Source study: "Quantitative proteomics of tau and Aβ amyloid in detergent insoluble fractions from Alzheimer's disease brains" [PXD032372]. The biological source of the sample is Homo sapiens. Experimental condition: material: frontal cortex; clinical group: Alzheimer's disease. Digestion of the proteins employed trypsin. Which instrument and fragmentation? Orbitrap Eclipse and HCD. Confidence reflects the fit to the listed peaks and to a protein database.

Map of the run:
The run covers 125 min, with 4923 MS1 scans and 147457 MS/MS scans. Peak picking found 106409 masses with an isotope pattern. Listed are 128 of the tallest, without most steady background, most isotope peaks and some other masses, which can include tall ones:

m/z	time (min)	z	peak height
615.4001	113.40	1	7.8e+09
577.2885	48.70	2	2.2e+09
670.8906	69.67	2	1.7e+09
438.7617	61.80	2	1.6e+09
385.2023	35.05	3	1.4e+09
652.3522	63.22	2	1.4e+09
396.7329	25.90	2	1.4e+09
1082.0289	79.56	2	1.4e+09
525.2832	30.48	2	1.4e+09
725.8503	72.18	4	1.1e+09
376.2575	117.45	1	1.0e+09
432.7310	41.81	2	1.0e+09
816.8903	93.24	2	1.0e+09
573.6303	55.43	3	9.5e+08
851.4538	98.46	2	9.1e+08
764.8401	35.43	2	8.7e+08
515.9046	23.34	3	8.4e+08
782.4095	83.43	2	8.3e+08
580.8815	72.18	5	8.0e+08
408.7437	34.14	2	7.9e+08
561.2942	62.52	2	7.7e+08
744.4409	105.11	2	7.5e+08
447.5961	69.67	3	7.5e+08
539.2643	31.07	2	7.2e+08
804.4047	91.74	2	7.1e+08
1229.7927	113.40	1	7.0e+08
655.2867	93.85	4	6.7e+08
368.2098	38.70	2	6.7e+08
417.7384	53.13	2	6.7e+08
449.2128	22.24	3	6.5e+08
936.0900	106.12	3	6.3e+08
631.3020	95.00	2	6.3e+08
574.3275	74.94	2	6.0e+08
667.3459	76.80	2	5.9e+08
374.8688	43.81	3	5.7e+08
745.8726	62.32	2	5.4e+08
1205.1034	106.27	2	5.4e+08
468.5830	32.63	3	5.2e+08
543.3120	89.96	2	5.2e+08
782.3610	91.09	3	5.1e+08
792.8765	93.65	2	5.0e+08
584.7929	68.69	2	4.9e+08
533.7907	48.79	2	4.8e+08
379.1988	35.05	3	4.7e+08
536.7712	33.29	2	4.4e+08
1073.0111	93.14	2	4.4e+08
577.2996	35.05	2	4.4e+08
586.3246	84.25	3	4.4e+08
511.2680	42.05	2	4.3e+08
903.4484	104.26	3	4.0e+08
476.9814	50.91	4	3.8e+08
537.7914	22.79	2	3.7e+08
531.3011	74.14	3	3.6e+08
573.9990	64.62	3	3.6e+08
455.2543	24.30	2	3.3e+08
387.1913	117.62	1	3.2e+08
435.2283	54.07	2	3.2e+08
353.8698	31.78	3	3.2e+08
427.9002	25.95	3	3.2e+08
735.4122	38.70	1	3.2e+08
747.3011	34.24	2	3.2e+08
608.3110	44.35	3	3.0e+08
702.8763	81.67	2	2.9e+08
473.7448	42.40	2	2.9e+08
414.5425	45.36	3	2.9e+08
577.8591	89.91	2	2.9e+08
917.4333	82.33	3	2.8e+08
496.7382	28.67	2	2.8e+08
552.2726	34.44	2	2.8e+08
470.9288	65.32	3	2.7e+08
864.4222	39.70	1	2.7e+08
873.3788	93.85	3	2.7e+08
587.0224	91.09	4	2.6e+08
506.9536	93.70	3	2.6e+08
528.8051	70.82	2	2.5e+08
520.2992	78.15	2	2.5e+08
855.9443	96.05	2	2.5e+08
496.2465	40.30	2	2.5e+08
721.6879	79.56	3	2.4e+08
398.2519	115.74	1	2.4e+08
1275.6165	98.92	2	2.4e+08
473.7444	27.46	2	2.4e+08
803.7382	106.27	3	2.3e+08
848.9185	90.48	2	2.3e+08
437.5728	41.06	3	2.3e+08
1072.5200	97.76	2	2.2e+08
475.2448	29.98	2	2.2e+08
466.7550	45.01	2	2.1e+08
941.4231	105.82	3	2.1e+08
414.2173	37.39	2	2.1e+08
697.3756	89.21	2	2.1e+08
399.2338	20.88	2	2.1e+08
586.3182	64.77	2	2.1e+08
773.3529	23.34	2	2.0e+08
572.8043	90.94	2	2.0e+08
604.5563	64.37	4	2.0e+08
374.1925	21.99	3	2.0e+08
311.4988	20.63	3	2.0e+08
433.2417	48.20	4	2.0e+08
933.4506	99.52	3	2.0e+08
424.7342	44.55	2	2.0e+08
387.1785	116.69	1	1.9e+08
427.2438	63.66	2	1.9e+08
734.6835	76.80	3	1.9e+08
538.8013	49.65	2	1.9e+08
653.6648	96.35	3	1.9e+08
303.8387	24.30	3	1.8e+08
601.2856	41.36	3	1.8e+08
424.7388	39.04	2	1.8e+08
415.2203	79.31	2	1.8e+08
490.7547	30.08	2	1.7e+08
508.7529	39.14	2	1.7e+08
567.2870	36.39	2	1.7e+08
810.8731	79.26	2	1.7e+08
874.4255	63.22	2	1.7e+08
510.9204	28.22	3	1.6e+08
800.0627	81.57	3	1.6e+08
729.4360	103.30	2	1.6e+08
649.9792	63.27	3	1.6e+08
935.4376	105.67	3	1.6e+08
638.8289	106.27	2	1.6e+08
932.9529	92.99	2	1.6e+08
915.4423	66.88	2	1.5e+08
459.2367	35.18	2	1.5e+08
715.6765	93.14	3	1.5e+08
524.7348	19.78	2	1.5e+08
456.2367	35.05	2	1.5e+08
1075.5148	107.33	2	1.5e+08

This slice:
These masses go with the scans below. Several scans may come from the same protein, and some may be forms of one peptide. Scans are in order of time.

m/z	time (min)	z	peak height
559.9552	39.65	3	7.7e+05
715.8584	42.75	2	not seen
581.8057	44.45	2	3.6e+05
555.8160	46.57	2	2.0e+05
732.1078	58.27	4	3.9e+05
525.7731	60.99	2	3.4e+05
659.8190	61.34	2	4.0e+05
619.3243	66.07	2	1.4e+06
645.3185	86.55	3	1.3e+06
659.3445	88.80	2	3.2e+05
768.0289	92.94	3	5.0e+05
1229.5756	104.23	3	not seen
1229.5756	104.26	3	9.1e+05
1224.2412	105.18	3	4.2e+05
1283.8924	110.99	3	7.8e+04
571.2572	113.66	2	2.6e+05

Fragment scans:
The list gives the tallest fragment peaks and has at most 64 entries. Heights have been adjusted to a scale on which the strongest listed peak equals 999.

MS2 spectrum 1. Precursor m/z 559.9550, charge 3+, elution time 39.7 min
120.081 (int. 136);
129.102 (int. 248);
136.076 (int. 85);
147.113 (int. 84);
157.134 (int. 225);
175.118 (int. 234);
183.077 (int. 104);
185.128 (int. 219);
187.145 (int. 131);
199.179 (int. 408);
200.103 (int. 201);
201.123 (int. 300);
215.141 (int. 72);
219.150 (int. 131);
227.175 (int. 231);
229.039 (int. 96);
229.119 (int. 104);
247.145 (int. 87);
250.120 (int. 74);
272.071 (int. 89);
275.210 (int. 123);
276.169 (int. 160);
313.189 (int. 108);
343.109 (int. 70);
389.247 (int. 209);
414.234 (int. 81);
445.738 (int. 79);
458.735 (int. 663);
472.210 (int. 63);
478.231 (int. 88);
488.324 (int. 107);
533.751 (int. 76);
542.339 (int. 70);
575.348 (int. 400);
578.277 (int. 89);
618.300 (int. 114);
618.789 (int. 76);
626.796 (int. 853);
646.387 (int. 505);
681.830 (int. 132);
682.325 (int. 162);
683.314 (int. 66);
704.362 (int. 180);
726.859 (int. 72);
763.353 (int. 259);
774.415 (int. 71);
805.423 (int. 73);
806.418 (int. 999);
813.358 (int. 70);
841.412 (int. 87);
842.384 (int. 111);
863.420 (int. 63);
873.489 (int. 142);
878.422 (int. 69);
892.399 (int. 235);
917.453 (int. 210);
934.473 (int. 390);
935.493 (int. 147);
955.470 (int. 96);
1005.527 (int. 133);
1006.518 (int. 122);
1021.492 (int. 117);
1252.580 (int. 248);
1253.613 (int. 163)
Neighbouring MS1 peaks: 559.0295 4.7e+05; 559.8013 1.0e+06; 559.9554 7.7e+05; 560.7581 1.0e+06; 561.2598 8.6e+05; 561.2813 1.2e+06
Top hit: LLAQPAENHEELSAR
How sure: 0.99
Matched peaks: 175.118 y1; 704.362 y6; 841.412 y7; 478.231 y8²⁺; 578.277 y10²⁺; 1252.580 y11; 626.796 y11²⁺; 227.175 b2; 533.751 y9-H2O²⁺; 199.179 a2
Probably mixed in: LAQC[+57.0215]ASVTIR, charge 2, m/z 559.80; its peaks: 185.128 b2; 313.189 b3; 389.247 y3; 575.348 y5; 646.387 y6; 806.418 y7; 934.473 y8

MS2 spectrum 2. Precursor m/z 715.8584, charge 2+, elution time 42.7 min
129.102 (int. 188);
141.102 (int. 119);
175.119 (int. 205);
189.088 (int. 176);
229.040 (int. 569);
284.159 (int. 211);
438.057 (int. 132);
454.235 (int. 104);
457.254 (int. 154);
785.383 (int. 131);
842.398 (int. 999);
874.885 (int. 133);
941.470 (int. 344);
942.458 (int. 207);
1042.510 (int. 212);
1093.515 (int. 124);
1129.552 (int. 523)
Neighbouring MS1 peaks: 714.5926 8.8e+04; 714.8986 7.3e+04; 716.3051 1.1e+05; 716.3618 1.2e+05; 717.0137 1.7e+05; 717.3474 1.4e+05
Top hit: TSISTVGTSTSAYR
How sure: 0.99
Matched peaks: 175.119 y1; 785.383 y7; 842.398 y8; 941.470 y9; 1042.510 y10; 1129.552 y11; 189.088 b2; 284.159 b3-H2O

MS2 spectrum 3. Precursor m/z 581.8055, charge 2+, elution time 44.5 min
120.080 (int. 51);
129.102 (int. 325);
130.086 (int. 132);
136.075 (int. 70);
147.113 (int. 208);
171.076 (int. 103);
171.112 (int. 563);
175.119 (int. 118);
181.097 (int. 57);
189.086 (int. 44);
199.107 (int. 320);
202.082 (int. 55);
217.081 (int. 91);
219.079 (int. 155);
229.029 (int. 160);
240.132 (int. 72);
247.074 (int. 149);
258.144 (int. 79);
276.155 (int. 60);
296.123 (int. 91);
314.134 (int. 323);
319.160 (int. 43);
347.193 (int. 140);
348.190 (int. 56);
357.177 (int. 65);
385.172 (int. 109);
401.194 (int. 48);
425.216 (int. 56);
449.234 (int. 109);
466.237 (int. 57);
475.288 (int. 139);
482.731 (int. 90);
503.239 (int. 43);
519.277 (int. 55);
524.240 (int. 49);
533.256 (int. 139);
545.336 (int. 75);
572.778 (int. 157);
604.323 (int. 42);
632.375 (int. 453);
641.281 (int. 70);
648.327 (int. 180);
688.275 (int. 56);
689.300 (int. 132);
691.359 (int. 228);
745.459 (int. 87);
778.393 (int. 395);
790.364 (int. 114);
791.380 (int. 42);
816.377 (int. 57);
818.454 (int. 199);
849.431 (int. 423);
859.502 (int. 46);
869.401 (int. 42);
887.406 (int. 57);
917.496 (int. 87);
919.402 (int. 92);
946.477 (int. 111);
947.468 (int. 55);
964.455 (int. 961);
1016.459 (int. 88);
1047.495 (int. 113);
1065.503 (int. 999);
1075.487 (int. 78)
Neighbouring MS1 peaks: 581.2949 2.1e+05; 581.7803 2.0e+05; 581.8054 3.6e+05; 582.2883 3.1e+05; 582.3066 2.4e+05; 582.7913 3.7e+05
Top hit: ESSNISSVALR
How sure: 0.90
Matched peaks: 175.119 y1; 545.336 y5; 632.375 y6; 745.459 y7; 859.502 y8; 217.081 b2; 688.275 b7-NH3; 189.086 a2

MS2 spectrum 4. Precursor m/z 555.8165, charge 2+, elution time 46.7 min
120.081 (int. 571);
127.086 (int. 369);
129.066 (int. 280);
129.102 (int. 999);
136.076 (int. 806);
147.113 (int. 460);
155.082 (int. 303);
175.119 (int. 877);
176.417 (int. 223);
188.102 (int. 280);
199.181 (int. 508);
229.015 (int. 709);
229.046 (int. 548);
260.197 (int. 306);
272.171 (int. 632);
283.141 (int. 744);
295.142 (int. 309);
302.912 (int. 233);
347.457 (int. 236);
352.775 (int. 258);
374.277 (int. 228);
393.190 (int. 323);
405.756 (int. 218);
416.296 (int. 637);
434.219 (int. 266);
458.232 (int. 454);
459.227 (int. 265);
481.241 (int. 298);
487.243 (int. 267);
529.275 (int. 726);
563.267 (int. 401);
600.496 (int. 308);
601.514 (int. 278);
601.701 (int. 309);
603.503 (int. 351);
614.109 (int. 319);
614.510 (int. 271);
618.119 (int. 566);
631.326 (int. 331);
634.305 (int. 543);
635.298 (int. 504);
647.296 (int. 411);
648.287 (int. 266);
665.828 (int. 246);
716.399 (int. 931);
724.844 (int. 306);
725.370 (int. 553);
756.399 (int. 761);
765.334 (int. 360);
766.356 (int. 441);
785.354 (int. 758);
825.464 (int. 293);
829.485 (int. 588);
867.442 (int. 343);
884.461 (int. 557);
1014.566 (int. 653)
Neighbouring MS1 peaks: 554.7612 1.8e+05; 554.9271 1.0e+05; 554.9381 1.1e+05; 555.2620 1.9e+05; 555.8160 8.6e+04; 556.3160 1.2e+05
Top hit: ILQNLAGEPR
How sure: 0.99
Matched peaks: 175.119 y1; 272.171 y2; 458.232 y4; 529.275 y5; 756.399 y7; 884.461 y8; 867.442 y8-NH3; 434.219 y8-NH3²⁺; 199.181 a2

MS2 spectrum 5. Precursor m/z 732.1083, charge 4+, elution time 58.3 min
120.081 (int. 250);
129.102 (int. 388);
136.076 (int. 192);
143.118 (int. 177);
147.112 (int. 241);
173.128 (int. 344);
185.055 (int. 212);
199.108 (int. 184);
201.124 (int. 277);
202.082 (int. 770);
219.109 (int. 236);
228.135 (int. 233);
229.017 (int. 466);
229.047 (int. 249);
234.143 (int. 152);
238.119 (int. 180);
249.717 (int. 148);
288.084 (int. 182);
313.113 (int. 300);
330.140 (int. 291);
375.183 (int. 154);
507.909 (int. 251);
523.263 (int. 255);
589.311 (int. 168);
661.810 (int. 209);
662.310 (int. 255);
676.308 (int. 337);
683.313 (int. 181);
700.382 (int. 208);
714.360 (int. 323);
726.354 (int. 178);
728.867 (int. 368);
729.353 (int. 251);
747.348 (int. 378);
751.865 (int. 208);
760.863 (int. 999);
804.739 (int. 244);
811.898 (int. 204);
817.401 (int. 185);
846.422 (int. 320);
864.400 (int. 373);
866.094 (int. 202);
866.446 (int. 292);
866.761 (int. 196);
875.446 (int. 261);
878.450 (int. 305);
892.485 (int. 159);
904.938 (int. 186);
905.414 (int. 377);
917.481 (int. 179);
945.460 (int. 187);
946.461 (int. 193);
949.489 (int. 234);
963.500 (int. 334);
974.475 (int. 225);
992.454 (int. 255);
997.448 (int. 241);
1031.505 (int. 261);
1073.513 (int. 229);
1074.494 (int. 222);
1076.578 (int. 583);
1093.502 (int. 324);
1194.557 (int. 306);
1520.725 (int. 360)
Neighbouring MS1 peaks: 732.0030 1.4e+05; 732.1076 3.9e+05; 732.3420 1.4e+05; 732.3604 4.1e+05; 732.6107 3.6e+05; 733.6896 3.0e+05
Top hit: SNQPSPAVHSSTVIPTGAYGQVAHSM[+15.9949]ASK
How sure: 0.99
Matched peaks: 147.112 y1; 234.143 y2; 676.308 y6; 747.348 y7; 846.422 y8; 974.475 y9; 1031.505 y10; 1194.557 y11; 661.810 y13²⁺; 1520.725 y15; 760.863 y15²⁺; 817.401 y16²⁺; 804.739 y24³⁺; 866.094 y26³⁺; 202.082 b2; 330.140 b3; 866.446 b18²⁺; 129.102 y1-H2O; 728.867 y15-CH4SO²⁺; 751.865 y15-H2O²⁺; 185.055 b2-NH3; 313.113 b3-NH3; 1074.494 b11-H2O; 589.311 internal PSPAVH; 136.076 Y immonium; 662.310 y13²⁺ M+1

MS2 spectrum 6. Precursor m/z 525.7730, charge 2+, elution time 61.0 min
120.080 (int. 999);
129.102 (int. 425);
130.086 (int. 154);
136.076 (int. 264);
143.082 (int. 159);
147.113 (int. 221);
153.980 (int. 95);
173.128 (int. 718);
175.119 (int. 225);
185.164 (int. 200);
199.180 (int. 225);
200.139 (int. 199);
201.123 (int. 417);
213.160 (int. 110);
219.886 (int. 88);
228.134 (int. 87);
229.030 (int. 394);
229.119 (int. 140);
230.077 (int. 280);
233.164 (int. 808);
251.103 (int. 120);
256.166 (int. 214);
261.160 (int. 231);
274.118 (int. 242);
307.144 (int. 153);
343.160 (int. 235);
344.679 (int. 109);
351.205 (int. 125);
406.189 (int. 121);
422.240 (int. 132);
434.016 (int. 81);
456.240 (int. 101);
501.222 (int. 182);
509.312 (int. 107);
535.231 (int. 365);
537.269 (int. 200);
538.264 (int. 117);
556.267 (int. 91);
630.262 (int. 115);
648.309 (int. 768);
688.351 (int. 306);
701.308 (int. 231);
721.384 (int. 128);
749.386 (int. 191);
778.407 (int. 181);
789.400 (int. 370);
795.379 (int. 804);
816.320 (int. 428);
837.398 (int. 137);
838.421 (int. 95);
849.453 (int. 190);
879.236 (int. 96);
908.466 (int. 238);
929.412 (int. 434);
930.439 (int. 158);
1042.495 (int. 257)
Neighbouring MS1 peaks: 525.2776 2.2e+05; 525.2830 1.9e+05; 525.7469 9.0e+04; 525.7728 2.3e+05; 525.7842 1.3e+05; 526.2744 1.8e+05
Top hit: AALFLEC[+57.0215]AR
How sure: 0.99
Matched peaks: 175.119 y1; 406.189 y3; 535.231 y4; 648.309 y5; 795.379 y6; 908.466 y7; 143.082 b2; 256.166 b3; 120.080 F immonium

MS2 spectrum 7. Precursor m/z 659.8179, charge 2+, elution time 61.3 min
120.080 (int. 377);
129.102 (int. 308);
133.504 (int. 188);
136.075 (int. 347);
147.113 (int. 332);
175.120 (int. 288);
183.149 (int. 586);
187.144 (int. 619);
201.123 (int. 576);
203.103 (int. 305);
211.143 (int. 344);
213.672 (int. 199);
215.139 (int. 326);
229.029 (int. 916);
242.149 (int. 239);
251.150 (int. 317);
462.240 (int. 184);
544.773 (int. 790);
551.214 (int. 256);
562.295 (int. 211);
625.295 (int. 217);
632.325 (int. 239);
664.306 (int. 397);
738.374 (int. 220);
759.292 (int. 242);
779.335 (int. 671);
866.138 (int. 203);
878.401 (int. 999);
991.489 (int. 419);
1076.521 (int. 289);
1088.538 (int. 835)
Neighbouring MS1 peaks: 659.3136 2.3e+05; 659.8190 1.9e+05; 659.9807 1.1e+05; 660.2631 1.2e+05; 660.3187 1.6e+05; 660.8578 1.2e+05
Top hit: TEPLVDLESC[+57.0215]R
How sure: 0.99
Matched peaks: 175.120 y1; 664.306 y5; 779.335 y6; 878.401 y7; 991.489 y8; 1088.538 y9; 544.773 y9²⁺; 203.103 a2

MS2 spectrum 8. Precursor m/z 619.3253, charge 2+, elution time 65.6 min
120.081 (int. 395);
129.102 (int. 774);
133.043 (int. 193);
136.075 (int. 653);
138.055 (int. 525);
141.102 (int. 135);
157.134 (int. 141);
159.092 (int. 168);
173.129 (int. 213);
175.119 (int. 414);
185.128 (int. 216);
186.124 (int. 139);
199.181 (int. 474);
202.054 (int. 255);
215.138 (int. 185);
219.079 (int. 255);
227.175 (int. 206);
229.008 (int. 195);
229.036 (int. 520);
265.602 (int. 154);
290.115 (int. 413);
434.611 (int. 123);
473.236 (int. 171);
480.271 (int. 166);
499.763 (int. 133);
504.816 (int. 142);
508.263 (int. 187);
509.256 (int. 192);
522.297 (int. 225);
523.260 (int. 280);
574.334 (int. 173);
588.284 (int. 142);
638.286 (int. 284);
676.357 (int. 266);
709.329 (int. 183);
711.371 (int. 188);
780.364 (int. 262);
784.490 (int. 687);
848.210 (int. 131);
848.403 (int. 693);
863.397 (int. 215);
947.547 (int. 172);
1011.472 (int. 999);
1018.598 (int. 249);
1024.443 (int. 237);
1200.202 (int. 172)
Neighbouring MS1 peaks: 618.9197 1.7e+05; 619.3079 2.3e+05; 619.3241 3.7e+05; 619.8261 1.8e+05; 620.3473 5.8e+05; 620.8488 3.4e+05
Top hit: LLYGDSVDSLR
How sure: 0.99
Matched peaks: 175.119 y1; 676.357 y6; 848.403 y8; 1011.472 y9; 227.175 b2; 863.397 b8; 473.236 y4-NH3; 199.181 a2; 136.075 Y immonium

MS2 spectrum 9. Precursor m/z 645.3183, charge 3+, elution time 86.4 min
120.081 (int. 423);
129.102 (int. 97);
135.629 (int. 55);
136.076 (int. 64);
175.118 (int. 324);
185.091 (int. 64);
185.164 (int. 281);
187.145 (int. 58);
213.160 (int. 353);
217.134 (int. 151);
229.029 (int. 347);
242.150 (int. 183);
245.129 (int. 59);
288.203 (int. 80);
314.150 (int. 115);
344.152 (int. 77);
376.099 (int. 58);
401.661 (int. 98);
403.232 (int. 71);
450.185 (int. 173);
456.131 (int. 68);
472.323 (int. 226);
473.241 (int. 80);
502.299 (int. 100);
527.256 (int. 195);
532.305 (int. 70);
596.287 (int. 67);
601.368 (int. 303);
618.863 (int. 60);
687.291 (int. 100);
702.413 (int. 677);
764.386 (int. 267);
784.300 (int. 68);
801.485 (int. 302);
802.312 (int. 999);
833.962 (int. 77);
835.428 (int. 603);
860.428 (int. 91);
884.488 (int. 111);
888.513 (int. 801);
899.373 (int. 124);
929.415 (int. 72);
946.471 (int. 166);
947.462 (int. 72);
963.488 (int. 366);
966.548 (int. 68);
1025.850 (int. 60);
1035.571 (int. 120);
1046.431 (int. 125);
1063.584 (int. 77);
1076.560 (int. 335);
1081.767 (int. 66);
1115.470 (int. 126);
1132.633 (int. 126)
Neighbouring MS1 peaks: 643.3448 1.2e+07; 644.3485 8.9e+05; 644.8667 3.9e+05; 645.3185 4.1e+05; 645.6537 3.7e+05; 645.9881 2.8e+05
Top hit: RPSAN[+0.9840]C[+57.0215]DPFSVTEALIR
How sure: 0.95
Matched peaks: 175.118 y1; 288.203 y2; 472.323 y4; 601.368 y5; 702.413 y6; 801.485 y7; 888.513 y8; 1035.571 y9; 1132.633 y10; 527.256 b5; 687.291 b6; 344.152 b6²⁺; 802.312 b7; 401.661 b7²⁺; 899.373 b8; 450.185 b8²⁺; 1046.431 b9; 784.300 b7-H2O; 1115.470 b10-H2O; 185.091 internal PS; 217.134 internal PF-CO; 245.129 internal PF; 120.081 F immonium

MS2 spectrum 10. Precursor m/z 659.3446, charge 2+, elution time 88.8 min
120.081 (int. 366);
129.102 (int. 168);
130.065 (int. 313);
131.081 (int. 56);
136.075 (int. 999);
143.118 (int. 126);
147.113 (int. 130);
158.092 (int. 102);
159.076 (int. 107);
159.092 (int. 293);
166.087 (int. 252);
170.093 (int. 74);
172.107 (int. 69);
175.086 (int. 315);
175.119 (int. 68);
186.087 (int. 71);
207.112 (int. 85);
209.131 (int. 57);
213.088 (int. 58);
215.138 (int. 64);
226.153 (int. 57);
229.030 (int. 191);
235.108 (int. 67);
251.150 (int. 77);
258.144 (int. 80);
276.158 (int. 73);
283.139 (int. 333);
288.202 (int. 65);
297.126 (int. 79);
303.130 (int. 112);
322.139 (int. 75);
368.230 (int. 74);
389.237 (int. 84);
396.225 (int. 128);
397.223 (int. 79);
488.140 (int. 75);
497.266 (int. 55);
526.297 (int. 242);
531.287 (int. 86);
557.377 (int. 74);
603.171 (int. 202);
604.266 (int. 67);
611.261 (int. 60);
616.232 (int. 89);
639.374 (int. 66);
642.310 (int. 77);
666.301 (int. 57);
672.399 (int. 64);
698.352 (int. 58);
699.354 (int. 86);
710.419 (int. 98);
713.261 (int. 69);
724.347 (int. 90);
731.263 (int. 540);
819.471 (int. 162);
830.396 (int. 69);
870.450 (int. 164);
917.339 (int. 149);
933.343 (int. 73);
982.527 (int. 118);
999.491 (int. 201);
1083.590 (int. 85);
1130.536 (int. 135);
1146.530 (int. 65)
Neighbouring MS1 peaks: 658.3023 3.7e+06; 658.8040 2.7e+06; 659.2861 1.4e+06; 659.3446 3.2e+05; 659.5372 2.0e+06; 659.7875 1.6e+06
Top hit: YATYFDVAVLR
How sure: 0.99
Matched peaks: 175.119 y1; 288.202 y2; 557.377 y5; 672.399 y6; 819.471 y7; 982.527 y8; 1083.590 y9; 235.108 b2; 158.092 y1-NH3; 207.112 a2; 120.081 F immonium; 136.075 Y immonium
Probably mixed in: KPDC[+57.0215]DDWESGLNAM[+15.9949]EC[+57.0215]ALHLEK, charge 4, m/z 659.28; its peaks: 147.113 y1; 226.153 b2; 276.158 y2; 389.237 y3; 526.297 y4; 710.419 y6; 731.263 b6; 870.450 y7; 917.339 b7; 999.491 y8; 1146.530 y9

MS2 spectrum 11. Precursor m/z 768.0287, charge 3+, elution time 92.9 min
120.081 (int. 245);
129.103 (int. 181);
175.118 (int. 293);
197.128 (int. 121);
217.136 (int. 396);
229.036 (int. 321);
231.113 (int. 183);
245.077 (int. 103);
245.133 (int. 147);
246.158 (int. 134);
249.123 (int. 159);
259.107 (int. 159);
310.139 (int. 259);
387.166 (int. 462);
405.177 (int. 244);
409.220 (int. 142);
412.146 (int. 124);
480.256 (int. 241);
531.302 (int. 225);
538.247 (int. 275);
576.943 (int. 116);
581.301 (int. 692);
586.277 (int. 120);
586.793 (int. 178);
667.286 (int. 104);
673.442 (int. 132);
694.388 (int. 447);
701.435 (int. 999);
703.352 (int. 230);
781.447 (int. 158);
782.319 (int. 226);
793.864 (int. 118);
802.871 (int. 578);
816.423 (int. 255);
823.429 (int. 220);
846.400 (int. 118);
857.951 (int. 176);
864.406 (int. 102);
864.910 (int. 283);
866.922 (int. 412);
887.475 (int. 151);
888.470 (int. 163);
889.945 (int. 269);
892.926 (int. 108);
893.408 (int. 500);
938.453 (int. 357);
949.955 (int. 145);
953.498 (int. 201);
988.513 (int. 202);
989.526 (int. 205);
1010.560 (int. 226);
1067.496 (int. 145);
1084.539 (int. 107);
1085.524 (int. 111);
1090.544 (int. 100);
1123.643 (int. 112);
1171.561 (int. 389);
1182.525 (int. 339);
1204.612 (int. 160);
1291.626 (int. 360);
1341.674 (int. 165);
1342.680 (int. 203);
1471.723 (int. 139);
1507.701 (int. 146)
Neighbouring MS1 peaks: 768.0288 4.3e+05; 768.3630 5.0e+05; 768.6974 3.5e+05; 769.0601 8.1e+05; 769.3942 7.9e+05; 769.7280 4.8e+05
Top hit: EFQIGPC[+57.0215]EGISMGDHLWVAR
How sure: 0.99
Matched peaks: 175.118 y1; 246.158 y2; 531.302 y4; 781.447 y6; 953.498 y8; 1084.539 y9; 1171.561 y10; 586.277 y10²⁺; 1341.674 y12; 864.406 y15²⁺; 892.926 y16²⁺; 405.177 b3; 1067.496 y9-NH3; 259.107 b2-H2O; 387.166 b3-H2O; 249.123 a2; 120.081 F immonium; 1342.680 y12 M+1

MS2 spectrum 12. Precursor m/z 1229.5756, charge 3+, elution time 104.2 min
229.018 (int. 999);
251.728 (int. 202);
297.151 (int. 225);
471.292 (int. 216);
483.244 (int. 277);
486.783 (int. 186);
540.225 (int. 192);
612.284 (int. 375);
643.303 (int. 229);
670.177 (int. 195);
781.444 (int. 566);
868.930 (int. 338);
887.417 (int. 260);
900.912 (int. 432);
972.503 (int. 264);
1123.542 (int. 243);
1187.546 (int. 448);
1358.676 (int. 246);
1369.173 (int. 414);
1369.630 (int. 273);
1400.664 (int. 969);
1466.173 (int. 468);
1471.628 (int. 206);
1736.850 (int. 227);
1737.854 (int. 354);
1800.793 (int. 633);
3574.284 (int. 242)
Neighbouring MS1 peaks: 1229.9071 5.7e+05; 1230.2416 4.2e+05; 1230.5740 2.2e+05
Top hit: IAGTNAEVMPAQWEFQIGPC[+57.0215]EGISM[+15.9949]GDHLWVAR
How sure: 0.60
Lower-ranked matches: something unlisted (confidence 0.40)
Matched peaks: 781.444 y6; 1187.546 y10; 1800.793 y16; 900.912 y16²⁺; 1400.664 y24²⁺; 1466.173 y25²⁺; 887.417 b9; 1369.630 b13

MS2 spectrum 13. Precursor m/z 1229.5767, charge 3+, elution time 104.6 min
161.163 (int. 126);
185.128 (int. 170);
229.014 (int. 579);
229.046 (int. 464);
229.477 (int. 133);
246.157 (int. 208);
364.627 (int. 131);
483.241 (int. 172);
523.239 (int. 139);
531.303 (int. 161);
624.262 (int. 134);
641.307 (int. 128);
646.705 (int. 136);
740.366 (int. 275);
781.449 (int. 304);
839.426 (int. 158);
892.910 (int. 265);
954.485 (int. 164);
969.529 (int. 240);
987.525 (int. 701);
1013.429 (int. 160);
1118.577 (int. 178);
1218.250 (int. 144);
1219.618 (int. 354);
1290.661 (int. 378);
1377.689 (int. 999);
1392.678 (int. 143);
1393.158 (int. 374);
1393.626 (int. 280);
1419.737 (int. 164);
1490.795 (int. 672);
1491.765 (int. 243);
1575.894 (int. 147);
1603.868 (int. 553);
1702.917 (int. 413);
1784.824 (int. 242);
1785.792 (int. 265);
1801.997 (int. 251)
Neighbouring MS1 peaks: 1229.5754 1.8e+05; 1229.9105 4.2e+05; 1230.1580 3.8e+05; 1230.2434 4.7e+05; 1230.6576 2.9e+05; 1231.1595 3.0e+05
Compared with scan 11, the neutral mass is about 1384.64 Da heavier. Shared peaks include that scan's y2, y4, y6 and y16²⁺.
Top hit: IAGTNAEVM[+15.9949]PAQWEFQIGPC[+57.0215]EGISMGDHLWVAR
How sure: 0.60
Lower-ranked matches: something unlisted (confidence 0.40)
Matched peaks: 246.157 y2; 531.303 y4; 781.449 y6; 1784.824 y16; 892.910 y16²⁺; 1392.678 y24²⁺; 185.128 b2; 839.426 b9-CH4SO

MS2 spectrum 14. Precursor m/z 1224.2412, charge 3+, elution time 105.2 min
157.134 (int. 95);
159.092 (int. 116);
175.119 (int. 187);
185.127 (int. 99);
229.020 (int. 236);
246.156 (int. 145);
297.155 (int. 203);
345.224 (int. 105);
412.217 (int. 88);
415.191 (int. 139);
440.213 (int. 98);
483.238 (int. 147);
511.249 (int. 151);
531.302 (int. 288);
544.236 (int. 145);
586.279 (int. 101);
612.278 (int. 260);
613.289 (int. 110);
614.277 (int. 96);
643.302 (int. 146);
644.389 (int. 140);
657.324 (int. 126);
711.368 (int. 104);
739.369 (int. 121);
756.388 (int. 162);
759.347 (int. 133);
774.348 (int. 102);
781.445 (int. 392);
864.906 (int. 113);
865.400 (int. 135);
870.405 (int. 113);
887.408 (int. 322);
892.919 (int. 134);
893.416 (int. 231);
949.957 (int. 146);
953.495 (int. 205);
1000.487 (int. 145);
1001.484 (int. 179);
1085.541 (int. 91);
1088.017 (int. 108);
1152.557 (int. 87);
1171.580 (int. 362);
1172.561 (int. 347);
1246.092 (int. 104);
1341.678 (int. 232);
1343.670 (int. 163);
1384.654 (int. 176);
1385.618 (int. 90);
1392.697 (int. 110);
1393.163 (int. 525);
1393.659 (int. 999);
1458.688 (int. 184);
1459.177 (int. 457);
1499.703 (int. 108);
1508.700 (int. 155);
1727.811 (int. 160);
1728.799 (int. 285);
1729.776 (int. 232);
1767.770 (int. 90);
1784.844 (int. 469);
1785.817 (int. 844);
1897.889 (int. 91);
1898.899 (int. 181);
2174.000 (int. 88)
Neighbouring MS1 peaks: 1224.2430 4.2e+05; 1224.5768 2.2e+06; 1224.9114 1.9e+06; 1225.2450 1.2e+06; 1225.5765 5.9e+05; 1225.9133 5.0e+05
Against scan 11, the neutral mass is about 1368.64 Da heavier. The peaks in common include that scan's y2, y4, y6, y8, y10, y10²⁺, y12 and y16²⁺.
Top hit: IAGTNAEVMPAQWEFQIGPC[+57.0215]EGISMGDHLWVAR
How sure: 0.90
Matched peaks: 175.119 y1; 246.156 y2; 345.224 y3; 531.302 y4; 644.389 y5; 781.445 y6; 953.495 y8; 1171.580 y10; 586.279 y10²⁺; 1341.678 y12; 1727.811 y15; 1784.844 y16; 892.919 y16²⁺; 1897.889 y17; 185.127 b2; 657.324 b7; 756.388 b8; 1767.770 y16-NH3; 440.213 b5-NH3; 511.249 b6-NH3; 739.369 b8-NH3; 870.405 b9-NH3; 157.134 a2; 297.155 internal PAQ; 483.238 internal PAQW; 612.278 internal PAQWE; 759.347 internal PAQWEF; 159.092 W immonium; 893.416 y16²⁺ M+1; 1728.799 y15 M+1; 1898.899 y17 M+1

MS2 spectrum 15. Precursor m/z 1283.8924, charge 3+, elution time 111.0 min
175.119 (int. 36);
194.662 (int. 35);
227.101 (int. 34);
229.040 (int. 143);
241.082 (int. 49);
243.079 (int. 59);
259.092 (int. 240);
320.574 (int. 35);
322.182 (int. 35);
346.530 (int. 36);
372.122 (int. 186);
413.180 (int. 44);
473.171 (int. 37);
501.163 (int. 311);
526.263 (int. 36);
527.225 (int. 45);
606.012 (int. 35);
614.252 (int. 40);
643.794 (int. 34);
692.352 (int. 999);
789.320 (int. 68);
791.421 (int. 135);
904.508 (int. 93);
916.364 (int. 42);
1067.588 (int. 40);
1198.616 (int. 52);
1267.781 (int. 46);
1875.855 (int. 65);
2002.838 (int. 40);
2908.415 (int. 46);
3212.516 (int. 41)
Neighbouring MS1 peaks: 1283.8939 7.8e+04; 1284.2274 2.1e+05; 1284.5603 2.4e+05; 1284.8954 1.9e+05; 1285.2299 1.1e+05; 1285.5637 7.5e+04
Top hit: C[+39.9949]VEELPEWNFDGSSTLQSEGSNSDMYLVPAAMFR
How sure: 0.40
Lower-ranked matches: something unlisted (confidence 0.60)
Matched peaks: 175.119 y1; 322.182 y2; 692.352 y6; 791.421 y7; 904.508 y8; 1198.616 y10; 243.079 b2; 372.122 b3; 501.163 b4; 614.252 b5; 473.171 a4; 227.101 internal PE; 241.082 internal EE-H2O; 259.092 internal EE; 413.180 internal PEW; 526.263 internal LPEW; 527.225 internal PEWN; 789.320 internal PEWNFD

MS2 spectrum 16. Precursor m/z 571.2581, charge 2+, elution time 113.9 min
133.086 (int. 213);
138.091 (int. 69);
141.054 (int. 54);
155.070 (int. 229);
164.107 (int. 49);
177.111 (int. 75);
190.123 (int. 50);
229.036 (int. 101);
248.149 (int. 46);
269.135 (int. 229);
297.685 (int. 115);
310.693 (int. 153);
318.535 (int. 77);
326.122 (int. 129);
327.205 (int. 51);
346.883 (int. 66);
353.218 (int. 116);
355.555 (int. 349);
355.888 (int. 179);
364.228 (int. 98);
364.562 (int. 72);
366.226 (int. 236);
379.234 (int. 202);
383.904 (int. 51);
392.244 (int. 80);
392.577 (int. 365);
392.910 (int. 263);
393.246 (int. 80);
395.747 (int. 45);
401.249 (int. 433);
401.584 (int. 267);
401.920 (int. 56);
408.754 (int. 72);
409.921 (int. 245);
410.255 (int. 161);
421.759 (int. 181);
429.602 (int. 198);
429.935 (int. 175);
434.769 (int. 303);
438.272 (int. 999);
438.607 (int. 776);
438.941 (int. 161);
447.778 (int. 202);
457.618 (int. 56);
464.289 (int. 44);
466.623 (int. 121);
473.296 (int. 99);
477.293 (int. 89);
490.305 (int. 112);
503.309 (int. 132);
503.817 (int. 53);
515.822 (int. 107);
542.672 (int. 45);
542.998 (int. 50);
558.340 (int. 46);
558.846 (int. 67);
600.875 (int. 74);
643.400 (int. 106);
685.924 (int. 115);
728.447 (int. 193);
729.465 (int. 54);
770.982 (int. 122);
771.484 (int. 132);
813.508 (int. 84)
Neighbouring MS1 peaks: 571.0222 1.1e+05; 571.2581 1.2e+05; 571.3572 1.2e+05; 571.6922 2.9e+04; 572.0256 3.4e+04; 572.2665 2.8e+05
Top hit: no confident match

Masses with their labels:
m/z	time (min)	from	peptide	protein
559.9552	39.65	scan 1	LLAQPAENHEELSAR	UNC80
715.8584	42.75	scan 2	TSISTVGTSTSAYR	UNC80
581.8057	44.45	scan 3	ESSNISSVALR	UNC80
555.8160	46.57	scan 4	ILQNLAGEPR	UNC80
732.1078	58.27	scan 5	SNQPSPAVHSSTVIPTGAYGQVAHSM[+15.9949]ASK	TANC2
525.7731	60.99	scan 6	AALFLEC[+57.0215]AR	UNC80
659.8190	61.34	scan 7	TEPLVDLESC[+57.0215]R	UNC80
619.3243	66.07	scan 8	LLYGDSVDSLR	UNC80
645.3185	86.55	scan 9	RPSAN[+0.9840]C[+57.0215]DPFSVTEALIR	GLUL
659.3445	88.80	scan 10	YATYFDVAVLR	UNC80
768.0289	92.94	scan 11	EFQIGPC[+57.0215]EGISMGDHLWVAR	GLUL
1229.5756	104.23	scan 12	IAGTNAEVMPAQWEFQIGPC[+57.0215]EGISM[+15.9949]GDHLWVAR (uncertain)	GLUL, if the peptide is right
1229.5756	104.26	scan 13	IAGTNAEVM[+15.9949]PAQWEFQIGPC[+57.0215]EGISMGDHLWVAR (uncertain)	GLUL, if the peptide is right
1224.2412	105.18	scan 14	IAGTNAEVMPAQWEFQIGPC[+57.0215]EGISMGDHLWVAR	GLUL
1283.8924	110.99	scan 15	C[+39.9949]VEELPEWNFDGSSTLQSEGSNSDMYLVPAAMFR (only a guess)	GLUL, if the peptide is right
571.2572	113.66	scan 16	no label	-

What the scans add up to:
- Scans 1, 2, 3, 4, 6, 7, 8 and 10: 8 peptides of Protein unc-80 homolog (UNC80, Q8N2C7). These scans cover residues 326-336, 1219-1227, 1368-1378, 1501-1522, 2513-2522, 2859-2873 and 2919-2932 of its 3258 residues.
- Scans 9, 11 and 14: 3 peptides of Glutamine synthetase (GLUL, P15104). These scans cover residues 190-222 and 341-357 of its 373 residues. Scans 12, 13 and 15 may belong here too.